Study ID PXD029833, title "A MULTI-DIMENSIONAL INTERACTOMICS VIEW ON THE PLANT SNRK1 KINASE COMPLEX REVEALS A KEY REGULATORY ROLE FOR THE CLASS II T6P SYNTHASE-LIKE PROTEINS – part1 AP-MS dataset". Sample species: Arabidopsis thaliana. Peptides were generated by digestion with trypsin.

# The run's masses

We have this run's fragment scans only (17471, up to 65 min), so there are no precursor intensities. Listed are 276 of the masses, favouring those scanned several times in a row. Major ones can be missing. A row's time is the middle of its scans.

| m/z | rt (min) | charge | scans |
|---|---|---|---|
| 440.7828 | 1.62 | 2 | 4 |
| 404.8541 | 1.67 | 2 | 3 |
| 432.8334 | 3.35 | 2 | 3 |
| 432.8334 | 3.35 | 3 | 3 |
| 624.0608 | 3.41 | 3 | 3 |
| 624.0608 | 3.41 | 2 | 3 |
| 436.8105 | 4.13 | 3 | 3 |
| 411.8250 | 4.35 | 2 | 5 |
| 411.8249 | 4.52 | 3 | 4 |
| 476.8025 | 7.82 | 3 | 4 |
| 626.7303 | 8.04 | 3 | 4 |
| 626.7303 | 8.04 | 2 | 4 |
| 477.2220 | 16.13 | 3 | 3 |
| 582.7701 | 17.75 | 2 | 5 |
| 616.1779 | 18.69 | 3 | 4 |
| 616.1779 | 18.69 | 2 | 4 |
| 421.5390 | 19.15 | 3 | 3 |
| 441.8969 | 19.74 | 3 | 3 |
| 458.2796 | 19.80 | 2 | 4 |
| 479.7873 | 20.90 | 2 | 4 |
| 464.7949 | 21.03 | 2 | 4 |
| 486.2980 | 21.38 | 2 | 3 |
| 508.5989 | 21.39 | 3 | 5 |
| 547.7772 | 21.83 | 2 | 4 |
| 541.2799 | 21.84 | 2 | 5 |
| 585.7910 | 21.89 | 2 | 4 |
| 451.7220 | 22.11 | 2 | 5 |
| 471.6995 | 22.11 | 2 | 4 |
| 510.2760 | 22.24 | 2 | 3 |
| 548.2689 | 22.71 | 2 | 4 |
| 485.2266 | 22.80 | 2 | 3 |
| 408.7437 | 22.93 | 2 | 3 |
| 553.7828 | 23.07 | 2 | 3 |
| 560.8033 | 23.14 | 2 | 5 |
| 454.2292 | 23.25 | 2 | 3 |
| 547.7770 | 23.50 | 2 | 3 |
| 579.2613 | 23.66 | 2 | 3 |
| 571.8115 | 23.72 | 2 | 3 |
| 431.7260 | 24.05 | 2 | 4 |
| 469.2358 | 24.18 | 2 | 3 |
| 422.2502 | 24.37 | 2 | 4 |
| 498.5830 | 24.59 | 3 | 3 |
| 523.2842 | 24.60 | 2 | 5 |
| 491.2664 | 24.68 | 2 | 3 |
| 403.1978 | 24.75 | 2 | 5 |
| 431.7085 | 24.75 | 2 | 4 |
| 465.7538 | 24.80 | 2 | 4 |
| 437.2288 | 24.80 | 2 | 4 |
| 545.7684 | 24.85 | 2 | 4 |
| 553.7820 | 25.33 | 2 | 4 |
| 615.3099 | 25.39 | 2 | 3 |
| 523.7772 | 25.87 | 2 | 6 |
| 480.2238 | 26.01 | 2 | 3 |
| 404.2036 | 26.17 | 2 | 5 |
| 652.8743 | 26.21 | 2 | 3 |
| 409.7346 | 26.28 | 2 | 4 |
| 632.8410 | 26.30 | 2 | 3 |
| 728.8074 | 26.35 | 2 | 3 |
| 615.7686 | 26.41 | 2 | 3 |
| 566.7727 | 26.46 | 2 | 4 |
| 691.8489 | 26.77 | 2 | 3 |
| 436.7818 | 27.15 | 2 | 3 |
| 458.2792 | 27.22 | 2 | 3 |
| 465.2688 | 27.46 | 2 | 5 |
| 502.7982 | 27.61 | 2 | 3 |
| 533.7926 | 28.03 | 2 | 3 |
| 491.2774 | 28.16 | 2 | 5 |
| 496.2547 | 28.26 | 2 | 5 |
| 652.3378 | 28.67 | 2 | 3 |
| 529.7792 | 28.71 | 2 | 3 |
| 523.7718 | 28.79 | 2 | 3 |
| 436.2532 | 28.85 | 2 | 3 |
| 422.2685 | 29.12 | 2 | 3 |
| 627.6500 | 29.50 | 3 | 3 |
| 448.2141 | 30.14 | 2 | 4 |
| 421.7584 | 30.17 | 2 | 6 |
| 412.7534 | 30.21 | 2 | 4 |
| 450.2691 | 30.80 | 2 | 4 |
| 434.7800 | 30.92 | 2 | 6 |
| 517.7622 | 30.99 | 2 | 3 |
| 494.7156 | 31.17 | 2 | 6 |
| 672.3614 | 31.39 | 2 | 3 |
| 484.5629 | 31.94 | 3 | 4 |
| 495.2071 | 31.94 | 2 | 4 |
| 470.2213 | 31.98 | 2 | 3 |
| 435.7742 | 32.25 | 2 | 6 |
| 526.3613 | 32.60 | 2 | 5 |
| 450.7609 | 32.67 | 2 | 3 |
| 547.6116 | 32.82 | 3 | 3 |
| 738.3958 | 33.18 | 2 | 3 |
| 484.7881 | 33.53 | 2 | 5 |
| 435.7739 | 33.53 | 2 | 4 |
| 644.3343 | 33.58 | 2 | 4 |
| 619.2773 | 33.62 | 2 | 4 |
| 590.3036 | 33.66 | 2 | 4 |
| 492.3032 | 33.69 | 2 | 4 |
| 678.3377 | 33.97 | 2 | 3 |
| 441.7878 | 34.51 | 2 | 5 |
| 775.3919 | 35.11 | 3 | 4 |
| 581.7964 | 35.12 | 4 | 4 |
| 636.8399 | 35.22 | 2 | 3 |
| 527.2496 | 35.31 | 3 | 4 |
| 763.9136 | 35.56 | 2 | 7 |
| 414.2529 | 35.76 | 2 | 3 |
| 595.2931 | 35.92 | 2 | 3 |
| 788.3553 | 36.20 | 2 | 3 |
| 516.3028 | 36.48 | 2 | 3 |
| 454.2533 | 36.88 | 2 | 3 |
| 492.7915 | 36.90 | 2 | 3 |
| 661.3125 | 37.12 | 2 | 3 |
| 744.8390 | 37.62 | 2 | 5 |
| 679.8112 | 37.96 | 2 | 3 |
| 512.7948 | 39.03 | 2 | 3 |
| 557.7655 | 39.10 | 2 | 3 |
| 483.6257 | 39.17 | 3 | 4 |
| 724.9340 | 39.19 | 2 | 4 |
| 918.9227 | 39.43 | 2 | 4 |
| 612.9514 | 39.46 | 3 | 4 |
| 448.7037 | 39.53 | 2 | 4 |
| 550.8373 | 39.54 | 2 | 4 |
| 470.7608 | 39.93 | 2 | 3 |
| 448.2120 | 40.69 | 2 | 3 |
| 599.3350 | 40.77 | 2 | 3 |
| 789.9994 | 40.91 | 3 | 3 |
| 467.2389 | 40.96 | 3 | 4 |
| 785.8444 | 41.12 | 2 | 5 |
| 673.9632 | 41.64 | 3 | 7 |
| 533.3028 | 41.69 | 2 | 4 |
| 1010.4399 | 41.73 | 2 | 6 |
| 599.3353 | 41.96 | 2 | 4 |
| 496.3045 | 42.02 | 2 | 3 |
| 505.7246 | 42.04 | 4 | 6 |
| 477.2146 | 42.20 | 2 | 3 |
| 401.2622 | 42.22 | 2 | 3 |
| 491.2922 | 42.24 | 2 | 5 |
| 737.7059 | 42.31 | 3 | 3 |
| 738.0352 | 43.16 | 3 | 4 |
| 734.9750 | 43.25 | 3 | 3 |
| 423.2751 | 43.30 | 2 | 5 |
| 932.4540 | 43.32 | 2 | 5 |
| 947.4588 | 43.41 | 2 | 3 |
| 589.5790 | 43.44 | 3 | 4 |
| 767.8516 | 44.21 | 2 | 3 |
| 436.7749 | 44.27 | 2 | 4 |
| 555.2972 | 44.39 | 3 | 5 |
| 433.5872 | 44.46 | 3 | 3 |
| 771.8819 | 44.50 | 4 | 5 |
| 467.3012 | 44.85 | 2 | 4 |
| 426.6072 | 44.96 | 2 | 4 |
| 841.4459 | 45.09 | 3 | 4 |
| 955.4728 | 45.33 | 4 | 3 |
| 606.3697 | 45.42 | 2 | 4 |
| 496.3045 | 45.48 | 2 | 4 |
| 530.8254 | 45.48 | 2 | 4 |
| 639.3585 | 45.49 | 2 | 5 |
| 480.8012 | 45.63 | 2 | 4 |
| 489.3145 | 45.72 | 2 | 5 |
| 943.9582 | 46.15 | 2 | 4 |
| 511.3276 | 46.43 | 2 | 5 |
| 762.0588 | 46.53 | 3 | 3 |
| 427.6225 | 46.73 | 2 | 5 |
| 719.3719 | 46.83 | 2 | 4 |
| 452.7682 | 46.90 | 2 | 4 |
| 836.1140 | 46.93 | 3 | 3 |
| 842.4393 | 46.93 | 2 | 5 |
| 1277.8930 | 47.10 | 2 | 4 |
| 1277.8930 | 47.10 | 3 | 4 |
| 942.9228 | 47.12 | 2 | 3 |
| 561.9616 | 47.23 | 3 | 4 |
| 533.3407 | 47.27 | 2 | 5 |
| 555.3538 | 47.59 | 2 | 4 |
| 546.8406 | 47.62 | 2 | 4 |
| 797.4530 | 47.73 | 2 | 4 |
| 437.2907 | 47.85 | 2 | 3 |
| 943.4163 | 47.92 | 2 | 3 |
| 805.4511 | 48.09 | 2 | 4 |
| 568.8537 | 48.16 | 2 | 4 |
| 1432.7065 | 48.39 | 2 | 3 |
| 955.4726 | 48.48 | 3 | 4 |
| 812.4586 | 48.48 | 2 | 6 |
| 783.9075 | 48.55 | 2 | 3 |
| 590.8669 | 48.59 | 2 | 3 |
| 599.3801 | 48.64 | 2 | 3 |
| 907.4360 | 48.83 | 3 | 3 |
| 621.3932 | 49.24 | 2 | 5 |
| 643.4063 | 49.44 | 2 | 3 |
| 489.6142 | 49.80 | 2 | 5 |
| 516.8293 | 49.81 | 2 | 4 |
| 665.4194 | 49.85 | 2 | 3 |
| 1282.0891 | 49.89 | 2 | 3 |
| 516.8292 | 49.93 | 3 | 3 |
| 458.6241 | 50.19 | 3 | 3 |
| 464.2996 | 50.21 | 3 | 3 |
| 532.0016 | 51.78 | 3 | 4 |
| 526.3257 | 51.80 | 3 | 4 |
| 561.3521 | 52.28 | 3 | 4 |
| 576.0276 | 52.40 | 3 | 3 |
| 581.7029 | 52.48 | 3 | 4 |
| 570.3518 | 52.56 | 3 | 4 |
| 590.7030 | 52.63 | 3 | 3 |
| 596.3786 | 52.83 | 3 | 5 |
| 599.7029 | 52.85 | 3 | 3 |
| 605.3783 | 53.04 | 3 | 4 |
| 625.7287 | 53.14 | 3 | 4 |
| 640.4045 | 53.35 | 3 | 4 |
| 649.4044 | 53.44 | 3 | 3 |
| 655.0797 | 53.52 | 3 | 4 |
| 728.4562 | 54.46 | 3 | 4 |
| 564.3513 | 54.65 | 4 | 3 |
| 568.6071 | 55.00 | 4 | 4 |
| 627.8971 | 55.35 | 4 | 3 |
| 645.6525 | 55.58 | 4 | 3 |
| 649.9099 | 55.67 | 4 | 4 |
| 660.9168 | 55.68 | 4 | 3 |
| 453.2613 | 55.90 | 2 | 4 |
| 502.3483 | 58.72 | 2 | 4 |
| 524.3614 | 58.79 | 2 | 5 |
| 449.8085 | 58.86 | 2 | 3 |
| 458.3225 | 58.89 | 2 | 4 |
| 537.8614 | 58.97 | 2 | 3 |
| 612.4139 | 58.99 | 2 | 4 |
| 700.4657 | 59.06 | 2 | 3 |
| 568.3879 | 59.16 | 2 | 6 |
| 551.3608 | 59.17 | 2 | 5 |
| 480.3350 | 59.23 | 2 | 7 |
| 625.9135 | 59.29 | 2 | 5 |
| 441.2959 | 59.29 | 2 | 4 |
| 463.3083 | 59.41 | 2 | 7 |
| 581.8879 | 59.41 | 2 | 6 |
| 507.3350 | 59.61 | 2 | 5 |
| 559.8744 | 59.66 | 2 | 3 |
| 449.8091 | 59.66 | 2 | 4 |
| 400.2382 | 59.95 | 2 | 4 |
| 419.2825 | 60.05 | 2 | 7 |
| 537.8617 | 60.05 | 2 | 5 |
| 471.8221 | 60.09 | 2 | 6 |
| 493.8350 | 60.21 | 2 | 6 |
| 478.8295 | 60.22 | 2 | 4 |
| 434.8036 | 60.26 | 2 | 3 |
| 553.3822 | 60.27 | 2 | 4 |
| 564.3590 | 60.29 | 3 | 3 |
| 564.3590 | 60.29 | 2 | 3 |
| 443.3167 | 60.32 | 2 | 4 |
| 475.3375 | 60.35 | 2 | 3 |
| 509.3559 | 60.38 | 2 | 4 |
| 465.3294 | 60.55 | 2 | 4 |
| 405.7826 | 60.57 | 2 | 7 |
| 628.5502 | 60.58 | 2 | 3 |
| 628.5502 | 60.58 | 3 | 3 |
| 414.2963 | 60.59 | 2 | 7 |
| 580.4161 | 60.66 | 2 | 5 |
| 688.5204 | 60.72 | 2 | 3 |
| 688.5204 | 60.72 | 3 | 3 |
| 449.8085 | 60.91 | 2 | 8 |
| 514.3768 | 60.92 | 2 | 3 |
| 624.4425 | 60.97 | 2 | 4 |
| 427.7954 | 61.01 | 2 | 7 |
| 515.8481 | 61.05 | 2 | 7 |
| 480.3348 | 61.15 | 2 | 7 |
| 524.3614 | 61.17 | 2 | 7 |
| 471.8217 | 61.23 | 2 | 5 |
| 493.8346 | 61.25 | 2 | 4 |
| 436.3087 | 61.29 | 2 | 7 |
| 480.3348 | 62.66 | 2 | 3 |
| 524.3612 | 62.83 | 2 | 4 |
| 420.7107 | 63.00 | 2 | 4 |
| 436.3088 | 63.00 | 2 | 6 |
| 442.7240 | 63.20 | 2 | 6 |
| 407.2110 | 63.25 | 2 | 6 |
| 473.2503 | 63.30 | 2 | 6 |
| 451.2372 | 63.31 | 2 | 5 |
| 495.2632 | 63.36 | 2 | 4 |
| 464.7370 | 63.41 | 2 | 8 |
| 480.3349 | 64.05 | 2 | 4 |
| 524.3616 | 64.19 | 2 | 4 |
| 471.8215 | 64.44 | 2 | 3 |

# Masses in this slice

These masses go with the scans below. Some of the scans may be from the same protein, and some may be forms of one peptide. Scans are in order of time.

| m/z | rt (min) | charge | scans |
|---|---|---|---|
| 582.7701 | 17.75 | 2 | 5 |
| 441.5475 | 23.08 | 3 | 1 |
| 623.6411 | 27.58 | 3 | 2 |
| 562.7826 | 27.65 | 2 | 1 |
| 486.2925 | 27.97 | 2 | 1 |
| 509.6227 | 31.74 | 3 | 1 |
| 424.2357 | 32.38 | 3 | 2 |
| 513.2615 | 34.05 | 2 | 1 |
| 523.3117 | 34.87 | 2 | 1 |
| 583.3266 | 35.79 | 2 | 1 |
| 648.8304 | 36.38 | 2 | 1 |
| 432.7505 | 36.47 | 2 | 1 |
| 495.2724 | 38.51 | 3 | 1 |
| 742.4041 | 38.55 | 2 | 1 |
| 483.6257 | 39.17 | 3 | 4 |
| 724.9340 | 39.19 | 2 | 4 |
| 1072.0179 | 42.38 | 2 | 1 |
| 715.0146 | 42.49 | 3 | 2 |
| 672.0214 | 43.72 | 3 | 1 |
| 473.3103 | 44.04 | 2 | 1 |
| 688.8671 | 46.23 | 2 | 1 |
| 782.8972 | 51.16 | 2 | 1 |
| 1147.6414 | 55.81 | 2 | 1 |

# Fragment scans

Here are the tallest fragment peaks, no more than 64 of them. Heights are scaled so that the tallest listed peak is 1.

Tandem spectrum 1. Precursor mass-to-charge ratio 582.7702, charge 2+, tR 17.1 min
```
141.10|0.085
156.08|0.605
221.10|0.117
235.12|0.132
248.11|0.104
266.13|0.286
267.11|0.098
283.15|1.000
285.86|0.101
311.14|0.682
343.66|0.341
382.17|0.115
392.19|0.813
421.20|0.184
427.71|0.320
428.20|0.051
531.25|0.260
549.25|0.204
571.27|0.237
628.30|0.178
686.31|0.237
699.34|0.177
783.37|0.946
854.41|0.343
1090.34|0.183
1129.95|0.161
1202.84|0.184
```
Fragment assignments: none made
Peptide: no reliable match

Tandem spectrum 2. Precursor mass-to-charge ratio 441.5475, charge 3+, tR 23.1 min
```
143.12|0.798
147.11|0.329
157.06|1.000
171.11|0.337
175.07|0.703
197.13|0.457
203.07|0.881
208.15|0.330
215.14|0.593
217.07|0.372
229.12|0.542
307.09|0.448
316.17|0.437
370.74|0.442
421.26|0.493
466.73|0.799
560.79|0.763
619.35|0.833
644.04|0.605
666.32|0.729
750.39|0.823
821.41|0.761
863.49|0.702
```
Fragment assignments: 203.07 b2; 619.35 y5; 750.39 y6; 466.73 y8-H2O 2+; 143.12 int AV-CO; 560.79 y10 2+; 821.41 y7; 175.07 a2; 229.12 int VE; 171.11 int AV; 147.11 y1
Peptide: SDAVEAMESQKK (confidence 0.90)
From: Probable ATP synthase 24 kDa subunit, mitochondrial (At2g21870, Q9SJ12)

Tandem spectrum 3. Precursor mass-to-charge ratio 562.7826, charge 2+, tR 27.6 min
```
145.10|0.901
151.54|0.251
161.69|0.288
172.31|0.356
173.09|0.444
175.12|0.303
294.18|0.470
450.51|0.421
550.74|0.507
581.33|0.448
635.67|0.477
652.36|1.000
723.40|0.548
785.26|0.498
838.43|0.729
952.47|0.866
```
Fragment assignments: 652.36 y6; 145.10 a2; 952.47 y9; 838.43 y8; 723.40 y7; 294.18 y2; 581.33 y5; 173.09 b2
Peptide: TANDAATSVFK (confidence 0.99)
From: hypothetical protein (AT9943_LOCUS22506, A0A7G2FNG5)

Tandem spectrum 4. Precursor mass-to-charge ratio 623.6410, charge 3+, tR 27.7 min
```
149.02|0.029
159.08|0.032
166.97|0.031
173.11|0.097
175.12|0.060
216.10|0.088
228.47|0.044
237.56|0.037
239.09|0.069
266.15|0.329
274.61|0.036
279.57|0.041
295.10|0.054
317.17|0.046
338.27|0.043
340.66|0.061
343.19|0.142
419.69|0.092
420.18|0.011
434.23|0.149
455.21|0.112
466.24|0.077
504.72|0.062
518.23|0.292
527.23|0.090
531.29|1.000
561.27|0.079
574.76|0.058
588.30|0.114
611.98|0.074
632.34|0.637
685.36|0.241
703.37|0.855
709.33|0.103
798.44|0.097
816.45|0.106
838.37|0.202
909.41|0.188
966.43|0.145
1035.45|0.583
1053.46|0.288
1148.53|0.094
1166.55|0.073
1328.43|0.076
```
Fragment assignments: 531.29 y5; 703.37 y7; 632.34 y6; 1035.45 b11-H2O; 266.15 y5 2+; 518.23 b11-H2O 2+; 1053.46 b11; 685.36 y7-H2O; 838.37 b8; 909.41 b9; 434.23 y4; 966.43 b10; 343.19 y7-H2O 2+; 455.21 b9 2+; 816.45 y8; 709.33 b7; 1148.53 b12-H2O; 419.69 b8 2+; 527.23 b11 2+; 216.10 b3; 466.24 b5; 1166.55 b12; 175.12 y1; 159.08 b2
Peptide: TGGLHNEEAGSLATPTSAR (confidence 0.99)
From: Ribosomal RNA-processing protein 17 (At1g11240, A0A654E8Y1)

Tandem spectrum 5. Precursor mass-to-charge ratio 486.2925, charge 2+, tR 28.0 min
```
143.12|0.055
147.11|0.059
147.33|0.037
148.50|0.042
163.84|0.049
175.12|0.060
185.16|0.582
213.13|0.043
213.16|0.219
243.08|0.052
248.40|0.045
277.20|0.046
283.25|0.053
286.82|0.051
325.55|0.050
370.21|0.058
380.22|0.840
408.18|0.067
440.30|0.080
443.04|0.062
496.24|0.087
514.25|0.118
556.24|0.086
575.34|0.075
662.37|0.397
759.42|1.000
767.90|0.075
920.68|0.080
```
Fragment assignments: 759.42 y7; 380.22 y7 2+; 185.16 a2; 662.37 y6; 213.16 b2; 514.25 int PSEVT; 575.34 y5; 147.11 y1
Peptide: IVPSEVTVK (confidence 0.95)
From: Probable UMP-CMP kinase 2 (UMK2, Q6NMK6)

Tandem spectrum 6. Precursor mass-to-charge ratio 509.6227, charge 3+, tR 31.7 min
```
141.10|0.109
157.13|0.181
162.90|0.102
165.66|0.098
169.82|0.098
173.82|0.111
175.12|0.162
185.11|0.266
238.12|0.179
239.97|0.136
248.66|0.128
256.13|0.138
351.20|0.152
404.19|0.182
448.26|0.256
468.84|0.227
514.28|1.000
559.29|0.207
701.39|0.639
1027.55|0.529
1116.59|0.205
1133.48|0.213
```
Fragment assignments: 514.28 y10 2+; 701.39 y6; 1027.55 y10; 157.13 a2; 238.12 int PAS-H2O; 175.12 y1; 351.20 y6 2+; 256.13 int PAS
Peptide: IATTLPASAPDSVKR (confidence 0.60)
From: T3F20.1 protein (T3F20.1, Q9LPI3), if the peptide is right

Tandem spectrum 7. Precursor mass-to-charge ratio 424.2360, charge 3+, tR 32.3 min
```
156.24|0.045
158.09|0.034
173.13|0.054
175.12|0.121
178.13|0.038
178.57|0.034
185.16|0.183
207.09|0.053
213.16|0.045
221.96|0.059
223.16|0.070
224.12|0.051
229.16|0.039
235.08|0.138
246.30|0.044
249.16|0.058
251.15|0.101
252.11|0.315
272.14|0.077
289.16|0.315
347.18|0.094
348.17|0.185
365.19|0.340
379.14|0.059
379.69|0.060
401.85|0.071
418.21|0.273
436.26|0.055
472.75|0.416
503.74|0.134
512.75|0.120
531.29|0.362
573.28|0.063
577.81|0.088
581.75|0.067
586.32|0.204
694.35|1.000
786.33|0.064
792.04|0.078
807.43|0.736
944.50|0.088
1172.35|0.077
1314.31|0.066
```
Fragment assignments: 694.35 y5; 807.43 y6; 472.75 y7 2+; 531.29 y4; 365.19 int LNH; 252.11 int NH; 289.16 y2; 418.21 y3; 586.32 y9 2+; 185.16 a2; 175.12 y1; 251.15 int HL; 577.81 y9-NH3 2+; 944.50 y7; 272.14 y2-NH3; 223.16 int HL-CO; 224.12 int NH-CO; 213.16 b2; 158.09 y1-NH3
Peptide: VLNHLYIENR (confidence 0.99)
From: SNF1-related protein kinase regulatory subunit beta-3 (KINB3, Q9ZUU8)

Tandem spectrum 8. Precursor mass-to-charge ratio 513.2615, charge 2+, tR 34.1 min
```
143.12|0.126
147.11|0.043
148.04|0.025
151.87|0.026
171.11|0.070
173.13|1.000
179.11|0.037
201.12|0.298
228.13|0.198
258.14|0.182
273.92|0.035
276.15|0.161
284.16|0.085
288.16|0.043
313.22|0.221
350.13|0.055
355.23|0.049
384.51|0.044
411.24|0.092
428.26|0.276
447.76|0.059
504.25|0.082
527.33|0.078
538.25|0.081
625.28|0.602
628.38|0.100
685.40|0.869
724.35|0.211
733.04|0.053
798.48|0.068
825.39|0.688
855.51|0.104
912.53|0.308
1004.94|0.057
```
Fragment assignments: 173.13 a2; 825.39 y7; 625.28 y5; 201.12 b2; 724.35 y6; 258.14 y2-H2O; 276.15 y2; 284.16 b3-H2O; 504.25 precursor-H2O 2+; 538.25 y4; 350.13 int SFD; 147.11 y1; 288.16 int TVS
Peptide: SLTVSFDEK (confidence 0.99)
From: Ribosomal RNA-processing protein 17 (At1g11240, A0A654E8Y1)

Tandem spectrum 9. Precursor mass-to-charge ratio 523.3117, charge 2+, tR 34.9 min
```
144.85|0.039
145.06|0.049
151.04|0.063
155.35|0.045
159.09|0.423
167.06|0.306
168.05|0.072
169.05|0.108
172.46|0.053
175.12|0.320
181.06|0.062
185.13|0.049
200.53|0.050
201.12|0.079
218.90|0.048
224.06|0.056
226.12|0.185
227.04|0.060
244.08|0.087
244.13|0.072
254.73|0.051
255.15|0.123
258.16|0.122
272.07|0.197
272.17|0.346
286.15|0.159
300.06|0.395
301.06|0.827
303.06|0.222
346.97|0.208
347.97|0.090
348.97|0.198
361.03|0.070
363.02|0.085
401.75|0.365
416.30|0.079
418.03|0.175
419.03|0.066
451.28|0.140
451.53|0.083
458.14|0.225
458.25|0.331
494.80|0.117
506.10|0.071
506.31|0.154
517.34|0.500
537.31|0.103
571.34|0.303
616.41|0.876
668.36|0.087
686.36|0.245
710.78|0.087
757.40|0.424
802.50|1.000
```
Fragment assignments: 802.50 y6; 616.41 y5; 517.34 y4; 159.09 imm(W); 401.75 y6 2+; 175.12 y1; 226.12 b3-H2O; 451.28 y7 2+; 494.80 y8 2+; 416.30 y3; 244.13 b3; 145.06 b2
Peptide: GSVWVTLKR (confidence 0.99)
From: Signal recognition particle 14 kDa protein (SRP14, O04421)

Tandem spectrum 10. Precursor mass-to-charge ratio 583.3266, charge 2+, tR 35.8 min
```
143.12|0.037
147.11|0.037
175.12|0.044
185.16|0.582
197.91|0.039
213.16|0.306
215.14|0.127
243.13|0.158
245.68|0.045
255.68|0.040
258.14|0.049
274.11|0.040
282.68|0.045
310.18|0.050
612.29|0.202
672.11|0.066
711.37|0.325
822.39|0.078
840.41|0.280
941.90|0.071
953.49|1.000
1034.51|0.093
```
Fragment assignments: 953.49 y8; 185.16 a2; 711.37 y6; 213.16 b2; 840.41 y7; 612.29 y5; 243.13 int LE; 215.14 int LE-CO; 822.39 y7-H2O; 310.18 y2; 147.11 y1
Peptide: LVLEVSQSYK (confidence 0.99)
From: T3F20.1 protein (T3F20.1, Q9LPI3)

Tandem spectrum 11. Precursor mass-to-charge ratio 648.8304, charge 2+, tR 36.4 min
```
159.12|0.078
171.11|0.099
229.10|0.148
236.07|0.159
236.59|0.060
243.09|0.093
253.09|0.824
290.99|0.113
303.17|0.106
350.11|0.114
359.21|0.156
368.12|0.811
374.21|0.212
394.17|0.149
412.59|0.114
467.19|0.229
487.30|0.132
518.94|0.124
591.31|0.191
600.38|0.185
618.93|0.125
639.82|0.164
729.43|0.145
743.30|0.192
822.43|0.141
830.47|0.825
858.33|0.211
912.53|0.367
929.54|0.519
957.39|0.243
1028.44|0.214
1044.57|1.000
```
Fragment assignments: 1044.57 y10; 830.47 y8; 253.09 b2; 368.12 b3; 929.54 y9; 912.53 y9-NH3; 467.19 b4; 374.21 y4; 591.31 y11 2+; 600.38 y6; 639.82 precursor-H2O 2+; 729.43 y7; 487.30 y5; 350.11 b3-H2O; 303.17 y3
Peptide: DHDVTELIAAGR (confidence 0.99)
From: Large ribosomal subunit protein P2x (RPP2C, Q9LH85)

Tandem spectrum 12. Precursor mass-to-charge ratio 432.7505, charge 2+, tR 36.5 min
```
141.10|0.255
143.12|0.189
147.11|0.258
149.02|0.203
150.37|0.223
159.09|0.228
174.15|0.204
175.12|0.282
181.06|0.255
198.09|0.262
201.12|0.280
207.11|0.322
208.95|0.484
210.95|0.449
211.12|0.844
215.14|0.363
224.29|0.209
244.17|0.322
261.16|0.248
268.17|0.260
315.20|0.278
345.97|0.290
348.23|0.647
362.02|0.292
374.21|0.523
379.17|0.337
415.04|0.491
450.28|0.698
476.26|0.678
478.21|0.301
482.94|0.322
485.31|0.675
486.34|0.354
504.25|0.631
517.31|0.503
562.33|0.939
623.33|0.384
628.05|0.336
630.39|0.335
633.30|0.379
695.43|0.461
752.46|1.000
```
Fragment assignments: none made
Peptide: not identified

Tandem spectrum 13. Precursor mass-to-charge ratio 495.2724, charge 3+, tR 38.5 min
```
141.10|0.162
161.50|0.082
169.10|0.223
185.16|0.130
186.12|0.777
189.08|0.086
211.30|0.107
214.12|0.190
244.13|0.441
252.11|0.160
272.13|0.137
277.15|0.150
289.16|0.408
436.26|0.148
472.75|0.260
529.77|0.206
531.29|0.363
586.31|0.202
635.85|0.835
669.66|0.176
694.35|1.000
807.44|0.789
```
Relative to scan 7, the neutral mass is about 213.11 Da heavier. Recurring here: that scan's y2, y4, y5, y6, y7 2+ and y9 2+.
Fragment assignments: 694.35 y5; 635.85 y10 2+; 807.44 y6; 186.12 a2; 289.16 y2; 531.29 y4; 472.75 y7 2+; 529.77 y8 2+; 586.31 y9 2+; 214.12 b2; 252.11 int NH; 272.13 y2-NH3
Peptide: NVVLNHLYIENR (confidence 0.99)
From: SNF1-related protein kinase regulatory subunit beta-3 (KINB3, Q9ZUU8)

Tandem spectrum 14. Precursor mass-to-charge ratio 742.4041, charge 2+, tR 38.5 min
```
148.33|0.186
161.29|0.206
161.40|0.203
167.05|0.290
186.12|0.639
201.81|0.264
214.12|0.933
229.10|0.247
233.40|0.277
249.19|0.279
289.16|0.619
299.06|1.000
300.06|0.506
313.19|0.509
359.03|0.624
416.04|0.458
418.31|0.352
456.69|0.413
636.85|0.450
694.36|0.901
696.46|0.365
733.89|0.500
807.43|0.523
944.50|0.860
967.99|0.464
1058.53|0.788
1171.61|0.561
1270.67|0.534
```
The same neutral mass as scan 13, at another charge and at about the same time. The peaks in common include scan 13's b2, y2, y5 and y6.
Fragment assignments: 214.12 b2; 694.36 y5; 944.50 y7; 1058.53 y8; 186.12 a2; 289.16 y2; 1171.61 y9; 1270.67 y10; 807.43 y6; 313.19 b3; 733.89 precursor-NH3 2+
Peptide: NVVLNHLYIENR (confidence 0.99)
From: SNF1-related protein kinase regulatory subunit beta-3 (KINB3, Q9ZUU8)

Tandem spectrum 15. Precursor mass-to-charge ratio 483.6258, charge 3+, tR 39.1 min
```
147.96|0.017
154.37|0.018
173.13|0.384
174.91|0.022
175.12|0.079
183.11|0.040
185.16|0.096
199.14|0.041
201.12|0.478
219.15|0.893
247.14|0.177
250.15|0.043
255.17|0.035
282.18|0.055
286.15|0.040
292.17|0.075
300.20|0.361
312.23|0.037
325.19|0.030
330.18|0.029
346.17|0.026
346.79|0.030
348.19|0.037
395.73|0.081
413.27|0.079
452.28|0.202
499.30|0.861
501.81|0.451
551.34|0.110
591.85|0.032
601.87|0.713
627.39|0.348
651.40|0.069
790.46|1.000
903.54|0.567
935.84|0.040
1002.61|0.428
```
Fragment assignments: 790.46 y6; 219.15 a2; 499.30 y4; 601.87 y10 2+; 903.54 y7; 201.12 int VT; 501.81 y8 2+; 1002.61 y8; 173.13 int VT-CO; 627.39 y5; 452.28 y7 2+; 247.14 b2; 551.34 y9 2+; 395.73 y6 2+; 175.12 y1; 413.27 int TVVI; 292.17 int YK; 651.40 y11 2+; 250.15 y4 2+; 199.14 int VV; 183.11 int VT-H2O; 286.15 y2-NH3; 312.23 int VVI; 348.19 b3; 325.19 int PVQ; 330.18 b3-H2O
Peptide: FVTVVIYKPVQR (confidence 0.99)
From: SNF1-related protein kinase regulatory subunit beta-3 (KINB3, Q9ZUU8)

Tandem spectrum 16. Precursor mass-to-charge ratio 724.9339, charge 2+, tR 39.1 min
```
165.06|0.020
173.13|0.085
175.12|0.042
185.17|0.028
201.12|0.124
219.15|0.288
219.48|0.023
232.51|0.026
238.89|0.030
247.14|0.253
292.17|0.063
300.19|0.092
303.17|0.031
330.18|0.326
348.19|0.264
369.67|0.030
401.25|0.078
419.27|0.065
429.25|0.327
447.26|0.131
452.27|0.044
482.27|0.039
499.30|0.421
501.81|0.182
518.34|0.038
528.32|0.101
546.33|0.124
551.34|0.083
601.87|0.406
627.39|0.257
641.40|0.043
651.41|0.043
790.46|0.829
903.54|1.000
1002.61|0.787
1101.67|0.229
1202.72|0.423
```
The same neutral mass as scan 15, in a different charge state and at about the same time. The peaks in common include scan 15's y5, y6, y7, y7 2+, y8, y8 2+, y9 2+ and y10 2+.
Fragment assignments: 903.54 y7; 790.46 y6; 1002.61 y8; 1202.72 y10; 499.30 y4; 601.87 y10 2+; 429.25 b4-H2O; 330.18 b3-H2O; 219.15 a2; 348.19 b3; 627.39 y5; 247.14 b2; 1101.67 y9; 501.81 y8 2+; 447.26 b4; 201.12 int VT; 546.33 b5; 528.32 b5-H2O; 300.19 int VTV; 173.13 int VT-CO; 551.34 y9 2+; 419.27 a4; 292.17 int YK; 452.27 y7 2+; 641.40 b6-H2O; 175.12 y1; 482.27 y4-NH3
Peptide: FVTVVIYKPVQR (confidence 0.99)
From: SNF1-related protein kinase regulatory subunit beta-3 (KINB3, Q9ZUU8)

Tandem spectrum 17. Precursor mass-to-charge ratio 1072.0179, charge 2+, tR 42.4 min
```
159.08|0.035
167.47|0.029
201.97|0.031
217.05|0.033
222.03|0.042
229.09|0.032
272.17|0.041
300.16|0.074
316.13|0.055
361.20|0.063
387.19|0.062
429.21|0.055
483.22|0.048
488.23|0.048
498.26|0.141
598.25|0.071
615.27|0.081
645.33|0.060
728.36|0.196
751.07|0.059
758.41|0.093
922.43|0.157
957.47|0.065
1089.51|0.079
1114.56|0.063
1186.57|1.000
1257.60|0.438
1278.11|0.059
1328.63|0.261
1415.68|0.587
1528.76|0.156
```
Fragment assignments: 1186.57 y10; 1415.68 y13; 1257.60 y11; 1328.63 y12; 728.36 b8; 922.43 y18 2+; 1528.76 y14; 498.26 y4; 758.41 y6; 615.27 b7; 1089.51 y9; 300.16 b3; 598.25 b7-NH3; 957.47 b11; 361.20 y3; 387.19 b4; 645.33 y5; 483.22 b6-H2O; 159.08 a2; 229.09 int GGN
Peptide: DALSGGNLSAAPSEDLFHVDK (confidence 0.99)
From: Ribosome biogenesis protein NOP53 (At2g40430, O22892)

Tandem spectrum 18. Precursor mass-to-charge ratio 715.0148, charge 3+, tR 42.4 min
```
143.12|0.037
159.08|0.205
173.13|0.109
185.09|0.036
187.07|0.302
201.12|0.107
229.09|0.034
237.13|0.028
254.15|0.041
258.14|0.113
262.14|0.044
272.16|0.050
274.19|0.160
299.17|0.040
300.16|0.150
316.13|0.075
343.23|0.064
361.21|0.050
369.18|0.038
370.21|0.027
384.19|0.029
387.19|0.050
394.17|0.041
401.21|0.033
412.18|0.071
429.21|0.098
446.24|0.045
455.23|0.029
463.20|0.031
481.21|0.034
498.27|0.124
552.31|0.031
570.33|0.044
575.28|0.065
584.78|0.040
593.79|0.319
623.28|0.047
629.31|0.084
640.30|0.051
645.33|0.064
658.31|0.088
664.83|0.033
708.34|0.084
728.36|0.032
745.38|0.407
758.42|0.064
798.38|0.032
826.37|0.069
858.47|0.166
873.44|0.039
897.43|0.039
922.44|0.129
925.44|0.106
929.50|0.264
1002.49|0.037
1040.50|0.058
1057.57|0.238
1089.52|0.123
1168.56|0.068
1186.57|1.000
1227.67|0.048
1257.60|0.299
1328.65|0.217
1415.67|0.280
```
Same neutral mass as scan 17, at another charge and at about the same time. Shared peaks include scan 17's y5, y6, y9, y10, y11, y12, y13 and y18 2+.
Fragment assignments: 1186.57 y10; 593.79 y10 2+; 187.07 b2; 1257.60 y11; 1415.67 y13; 1328.65 y12; 159.08 a2; 300.16 b3; 922.44 y18 2+; 498.27 y4; 1089.52 y9; 629.31 y11 2+; 708.34 y13 2+; 316.13 int SGGN; 1168.56 y10-H2O; 758.42 y6; 645.33 y5; 361.21 y3; 272.16 a3; 387.19 b4; 262.14 y2; 584.78 y10-H2O 2+; 873.44 y7; 369.18 b4-H2O; 1002.49 y8; 185.09 int PS; 229.09 int GGN; 664.83 y12 2+; 728.36 b8; 237.13 int HV
Peptide: DALSGGNLSAAPSEDLFHVDK (confidence 0.99)
From: Ribosome biogenesis protein NOP53 (At2g40430, O22892)
Likely interfering peptide: SLGIQAIGLEGDVR, charge 2, m/z 714.40; its peaks: 201.12 b2; 258.14 b3; 274.19 y2; 446.24 y4; 575.28 y5; 745.38 y7; 858.47 y8; 929.50 y9; 1057.57 y10; 1227.67 y12

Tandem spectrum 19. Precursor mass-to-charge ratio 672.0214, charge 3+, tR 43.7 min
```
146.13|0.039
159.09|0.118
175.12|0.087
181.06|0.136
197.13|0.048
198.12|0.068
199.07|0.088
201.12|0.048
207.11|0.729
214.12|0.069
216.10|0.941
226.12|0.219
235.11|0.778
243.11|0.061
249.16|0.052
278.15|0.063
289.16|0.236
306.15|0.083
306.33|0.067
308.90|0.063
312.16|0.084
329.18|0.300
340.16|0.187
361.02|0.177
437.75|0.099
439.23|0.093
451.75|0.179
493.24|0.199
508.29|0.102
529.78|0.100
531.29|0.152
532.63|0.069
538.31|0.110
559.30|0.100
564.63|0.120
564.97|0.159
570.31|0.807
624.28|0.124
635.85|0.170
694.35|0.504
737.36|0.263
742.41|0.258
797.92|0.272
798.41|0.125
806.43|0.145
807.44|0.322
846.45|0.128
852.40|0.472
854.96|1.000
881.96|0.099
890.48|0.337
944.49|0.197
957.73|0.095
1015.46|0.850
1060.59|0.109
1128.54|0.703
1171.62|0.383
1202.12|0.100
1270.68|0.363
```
Against scan 13, the neutral mass is about 530.25 Da heavier. The peaks in common include scan 13's y2, y4, y5, y6, y8 2+ and y10 2+.
Fragment assignments: 854.96 y14 2+; 570.31 y14 3+; 235.11 b2; 207.11 a2; 694.35 y5; 1171.62 y9; 1270.68 y10; 890.48 y15 2+; 807.44 y6; 797.92 y13-NH3 2+; 742.41 y12 2+; 289.16 y2; 226.12 int PQ; 944.49 y7; 340.16 int PQN; 635.85 y10 2+; 531.29 y4; 806.43 y13 2+; 846.45 y14-NH3 2+; 529.78 y8 2+; 881.96 y15-NH3 2+; 439.23 int PQNV; 175.12 y1; 306.15 b3; 214.12 int NV; 198.12 int PQ-CO; 278.15 a3; 243.11 int QN
Peptide: AYAPQNVVLNHLYIENR (confidence 0.99)
From: SNF1-related protein kinase regulatory subunit beta-3 (KINB3, Q9ZUU8)

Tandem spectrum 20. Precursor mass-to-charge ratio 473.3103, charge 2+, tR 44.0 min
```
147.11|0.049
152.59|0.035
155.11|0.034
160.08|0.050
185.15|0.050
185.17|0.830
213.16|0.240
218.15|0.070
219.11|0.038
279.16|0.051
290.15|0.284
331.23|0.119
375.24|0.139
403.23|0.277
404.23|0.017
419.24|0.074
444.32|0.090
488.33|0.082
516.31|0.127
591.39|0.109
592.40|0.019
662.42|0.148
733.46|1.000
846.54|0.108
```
Fragment assignments: 733.46 y7; 185.17 a2; 290.15 int AAF; 403.23 int IAAF; 213.16 b2; 662.42 y6; 331.23 y3; 591.39 y5; 846.54 y8; 444.32 y4; 218.15 y2; 147.11 y1; 219.11 int AF
Peptide: VIAAFLLAK (confidence 0.99)
From: Large ribosomal subunit protein P2x (RPP2C, Q9LH85)

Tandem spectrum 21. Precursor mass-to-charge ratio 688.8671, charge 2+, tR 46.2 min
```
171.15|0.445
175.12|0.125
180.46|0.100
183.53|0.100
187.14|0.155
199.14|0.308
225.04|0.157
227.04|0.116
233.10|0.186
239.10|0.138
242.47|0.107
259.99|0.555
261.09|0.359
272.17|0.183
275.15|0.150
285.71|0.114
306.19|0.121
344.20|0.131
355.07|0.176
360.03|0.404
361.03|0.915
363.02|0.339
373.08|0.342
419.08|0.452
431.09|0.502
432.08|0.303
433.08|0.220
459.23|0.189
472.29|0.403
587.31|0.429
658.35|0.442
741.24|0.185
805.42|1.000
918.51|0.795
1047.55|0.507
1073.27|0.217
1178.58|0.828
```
Fragment assignments: 805.42 y7; 1178.58 y10; 918.51 y8; 1047.55 y9; 171.15 a2; 658.35 y6; 587.31 y5; 472.29 y4; 261.09 int ME; 199.14 b2; 459.23 b4; 233.10 int ME-CO; 272.17 y2; 175.12 y1
Peptide: VVMELFADVTPR (confidence 0.99)
From: Peptidyl-prolyl cis-trans isomerase CYP19-3 (CYP19-3, Q38867)

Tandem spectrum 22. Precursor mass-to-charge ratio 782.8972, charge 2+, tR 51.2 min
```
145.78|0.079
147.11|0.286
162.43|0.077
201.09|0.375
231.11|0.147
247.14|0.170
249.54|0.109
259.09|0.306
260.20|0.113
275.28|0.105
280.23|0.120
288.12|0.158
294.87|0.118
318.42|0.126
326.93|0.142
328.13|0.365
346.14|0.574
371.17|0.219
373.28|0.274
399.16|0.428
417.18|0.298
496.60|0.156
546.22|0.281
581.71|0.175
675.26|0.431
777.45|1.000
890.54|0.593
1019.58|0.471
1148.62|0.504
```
Fragment assignments: 777.45 y7; 890.54 y8; 346.14 b3; 1148.62 y10; 1019.58 y9; 675.26 b6; 399.16 b4-H2O; 201.09 int AE; 328.13 b3-H2O; 417.18 b4; 147.11 y1; 546.22 b5; 373.28 y3; 288.12 int SAE; 231.11 a2; 260.20 y2
Peptide: [Gln->pyro-Glu]-QFSAEEISSMVLIK (confidence 0.99)
From: Heat shock 70 kDa protein 4 (HSP70-4, Q9LHA8)

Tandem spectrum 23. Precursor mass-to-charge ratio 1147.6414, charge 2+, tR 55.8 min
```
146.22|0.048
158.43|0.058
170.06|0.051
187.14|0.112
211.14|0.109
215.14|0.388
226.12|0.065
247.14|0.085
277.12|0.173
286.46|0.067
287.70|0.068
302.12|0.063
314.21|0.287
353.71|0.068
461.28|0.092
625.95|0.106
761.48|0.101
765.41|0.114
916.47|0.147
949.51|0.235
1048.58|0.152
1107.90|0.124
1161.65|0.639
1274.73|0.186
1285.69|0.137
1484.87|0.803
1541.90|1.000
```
Fragment assignments: 1541.90 y14; 1484.87 y13; 1161.65 y10; 215.14 b2; 314.21 b3; 949.51 y8; 1274.73 y11; 277.12 int FE; 1048.58 y9; 187.14 a2; 211.14 int PL; 461.28 b4; 247.14 int VF
Peptide: TLVFEYGPLILVNAEEFLVK (confidence 0.90)
From: Pulmonary surfactant-associated protein B (AT9943_LOCUS13360, A0A7G2EQK4)

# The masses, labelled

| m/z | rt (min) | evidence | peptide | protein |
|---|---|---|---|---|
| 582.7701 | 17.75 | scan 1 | unknown | - |
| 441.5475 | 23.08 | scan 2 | SDAVEAMESQKK | At2g21870 |
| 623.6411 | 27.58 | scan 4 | TGGLHNEEAGSLATPTSAR | Ribosomal RNA-processing protein 17 (A0A654E8Y1) |
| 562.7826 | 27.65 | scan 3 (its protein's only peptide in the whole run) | TANDAATSVFK | hypothetical protein (A0A7G2FNG5) (rests on one peptide) |
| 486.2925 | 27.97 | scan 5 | IVPSEVTVK | UMK2 |
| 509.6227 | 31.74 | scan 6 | IATTLPASAPDSVKR (uncertain) | T3F20.1, if the peptide is right |
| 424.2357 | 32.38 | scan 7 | VLNHLYIENR | KINB3 |
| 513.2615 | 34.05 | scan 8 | SLTVSFDEK | Ribosomal RNA-processing protein 17 (A0A654E8Y1) |
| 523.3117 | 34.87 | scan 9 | GSVWVTLKR | SRP14 |
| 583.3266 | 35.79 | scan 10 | LVLEVSQSYK | T3F20.1 |
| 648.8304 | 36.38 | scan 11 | DHDVTELIAAGR | RPP2C |
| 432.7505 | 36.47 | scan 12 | unknown | - |
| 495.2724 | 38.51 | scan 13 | NVVLNHLYIENR | KINB3 |
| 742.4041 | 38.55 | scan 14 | NVVLNHLYIENR | KINB3 |
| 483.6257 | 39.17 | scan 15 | FVTVVIYKPVQR | KINB3 |
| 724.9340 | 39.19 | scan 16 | FVTVVIYKPVQR | KINB3 |
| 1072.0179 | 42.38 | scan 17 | DALSGGNLSAAPSEDLFHVDK | At2g40430 |
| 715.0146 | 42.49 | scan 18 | DALSGGNLSAAPSEDLFHVDK | At2g40430 |
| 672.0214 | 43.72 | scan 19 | AYAPQNVVLNHLYIENR | KINB3 |
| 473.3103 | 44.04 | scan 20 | VIAAFLLAK | RPP2C |
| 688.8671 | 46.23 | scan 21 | VVMELFADVTPR | CYP19-3 |
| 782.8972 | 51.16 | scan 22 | [Gln->pyro-Glu]-QFSAEEISSMVLIK | HSP70-4 |
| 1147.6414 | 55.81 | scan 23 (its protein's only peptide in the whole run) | TLVFEYGPLILVNAEEFLVK | Pulmonary surfactant-associated protein B (A0A7G2EQK4) (rests on one peptide) |

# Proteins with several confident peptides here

- Scans 4 and 8: 2 peptides of Ribosomal RNA-processing protein 17 (At1g11240, A0A654E8Y1). These scans cover residues 2-20 and 31-39 of its 200 residues.
- Scans 7, 13, 14, 15, 16 and 19: 4 peptides of SNF1-related protein kinase regulatory subunit beta-3 (KINB3, Q9ZUU8). These scans cover residues 62-78 and 97-108 of its 114 residues.
- Scans 11 and 20: 2 peptides of Large ribosomal subunit protein P2x (RPP2C, Q9LH85). These scans cover residues 3-11 and 48-59 of its 115 residues.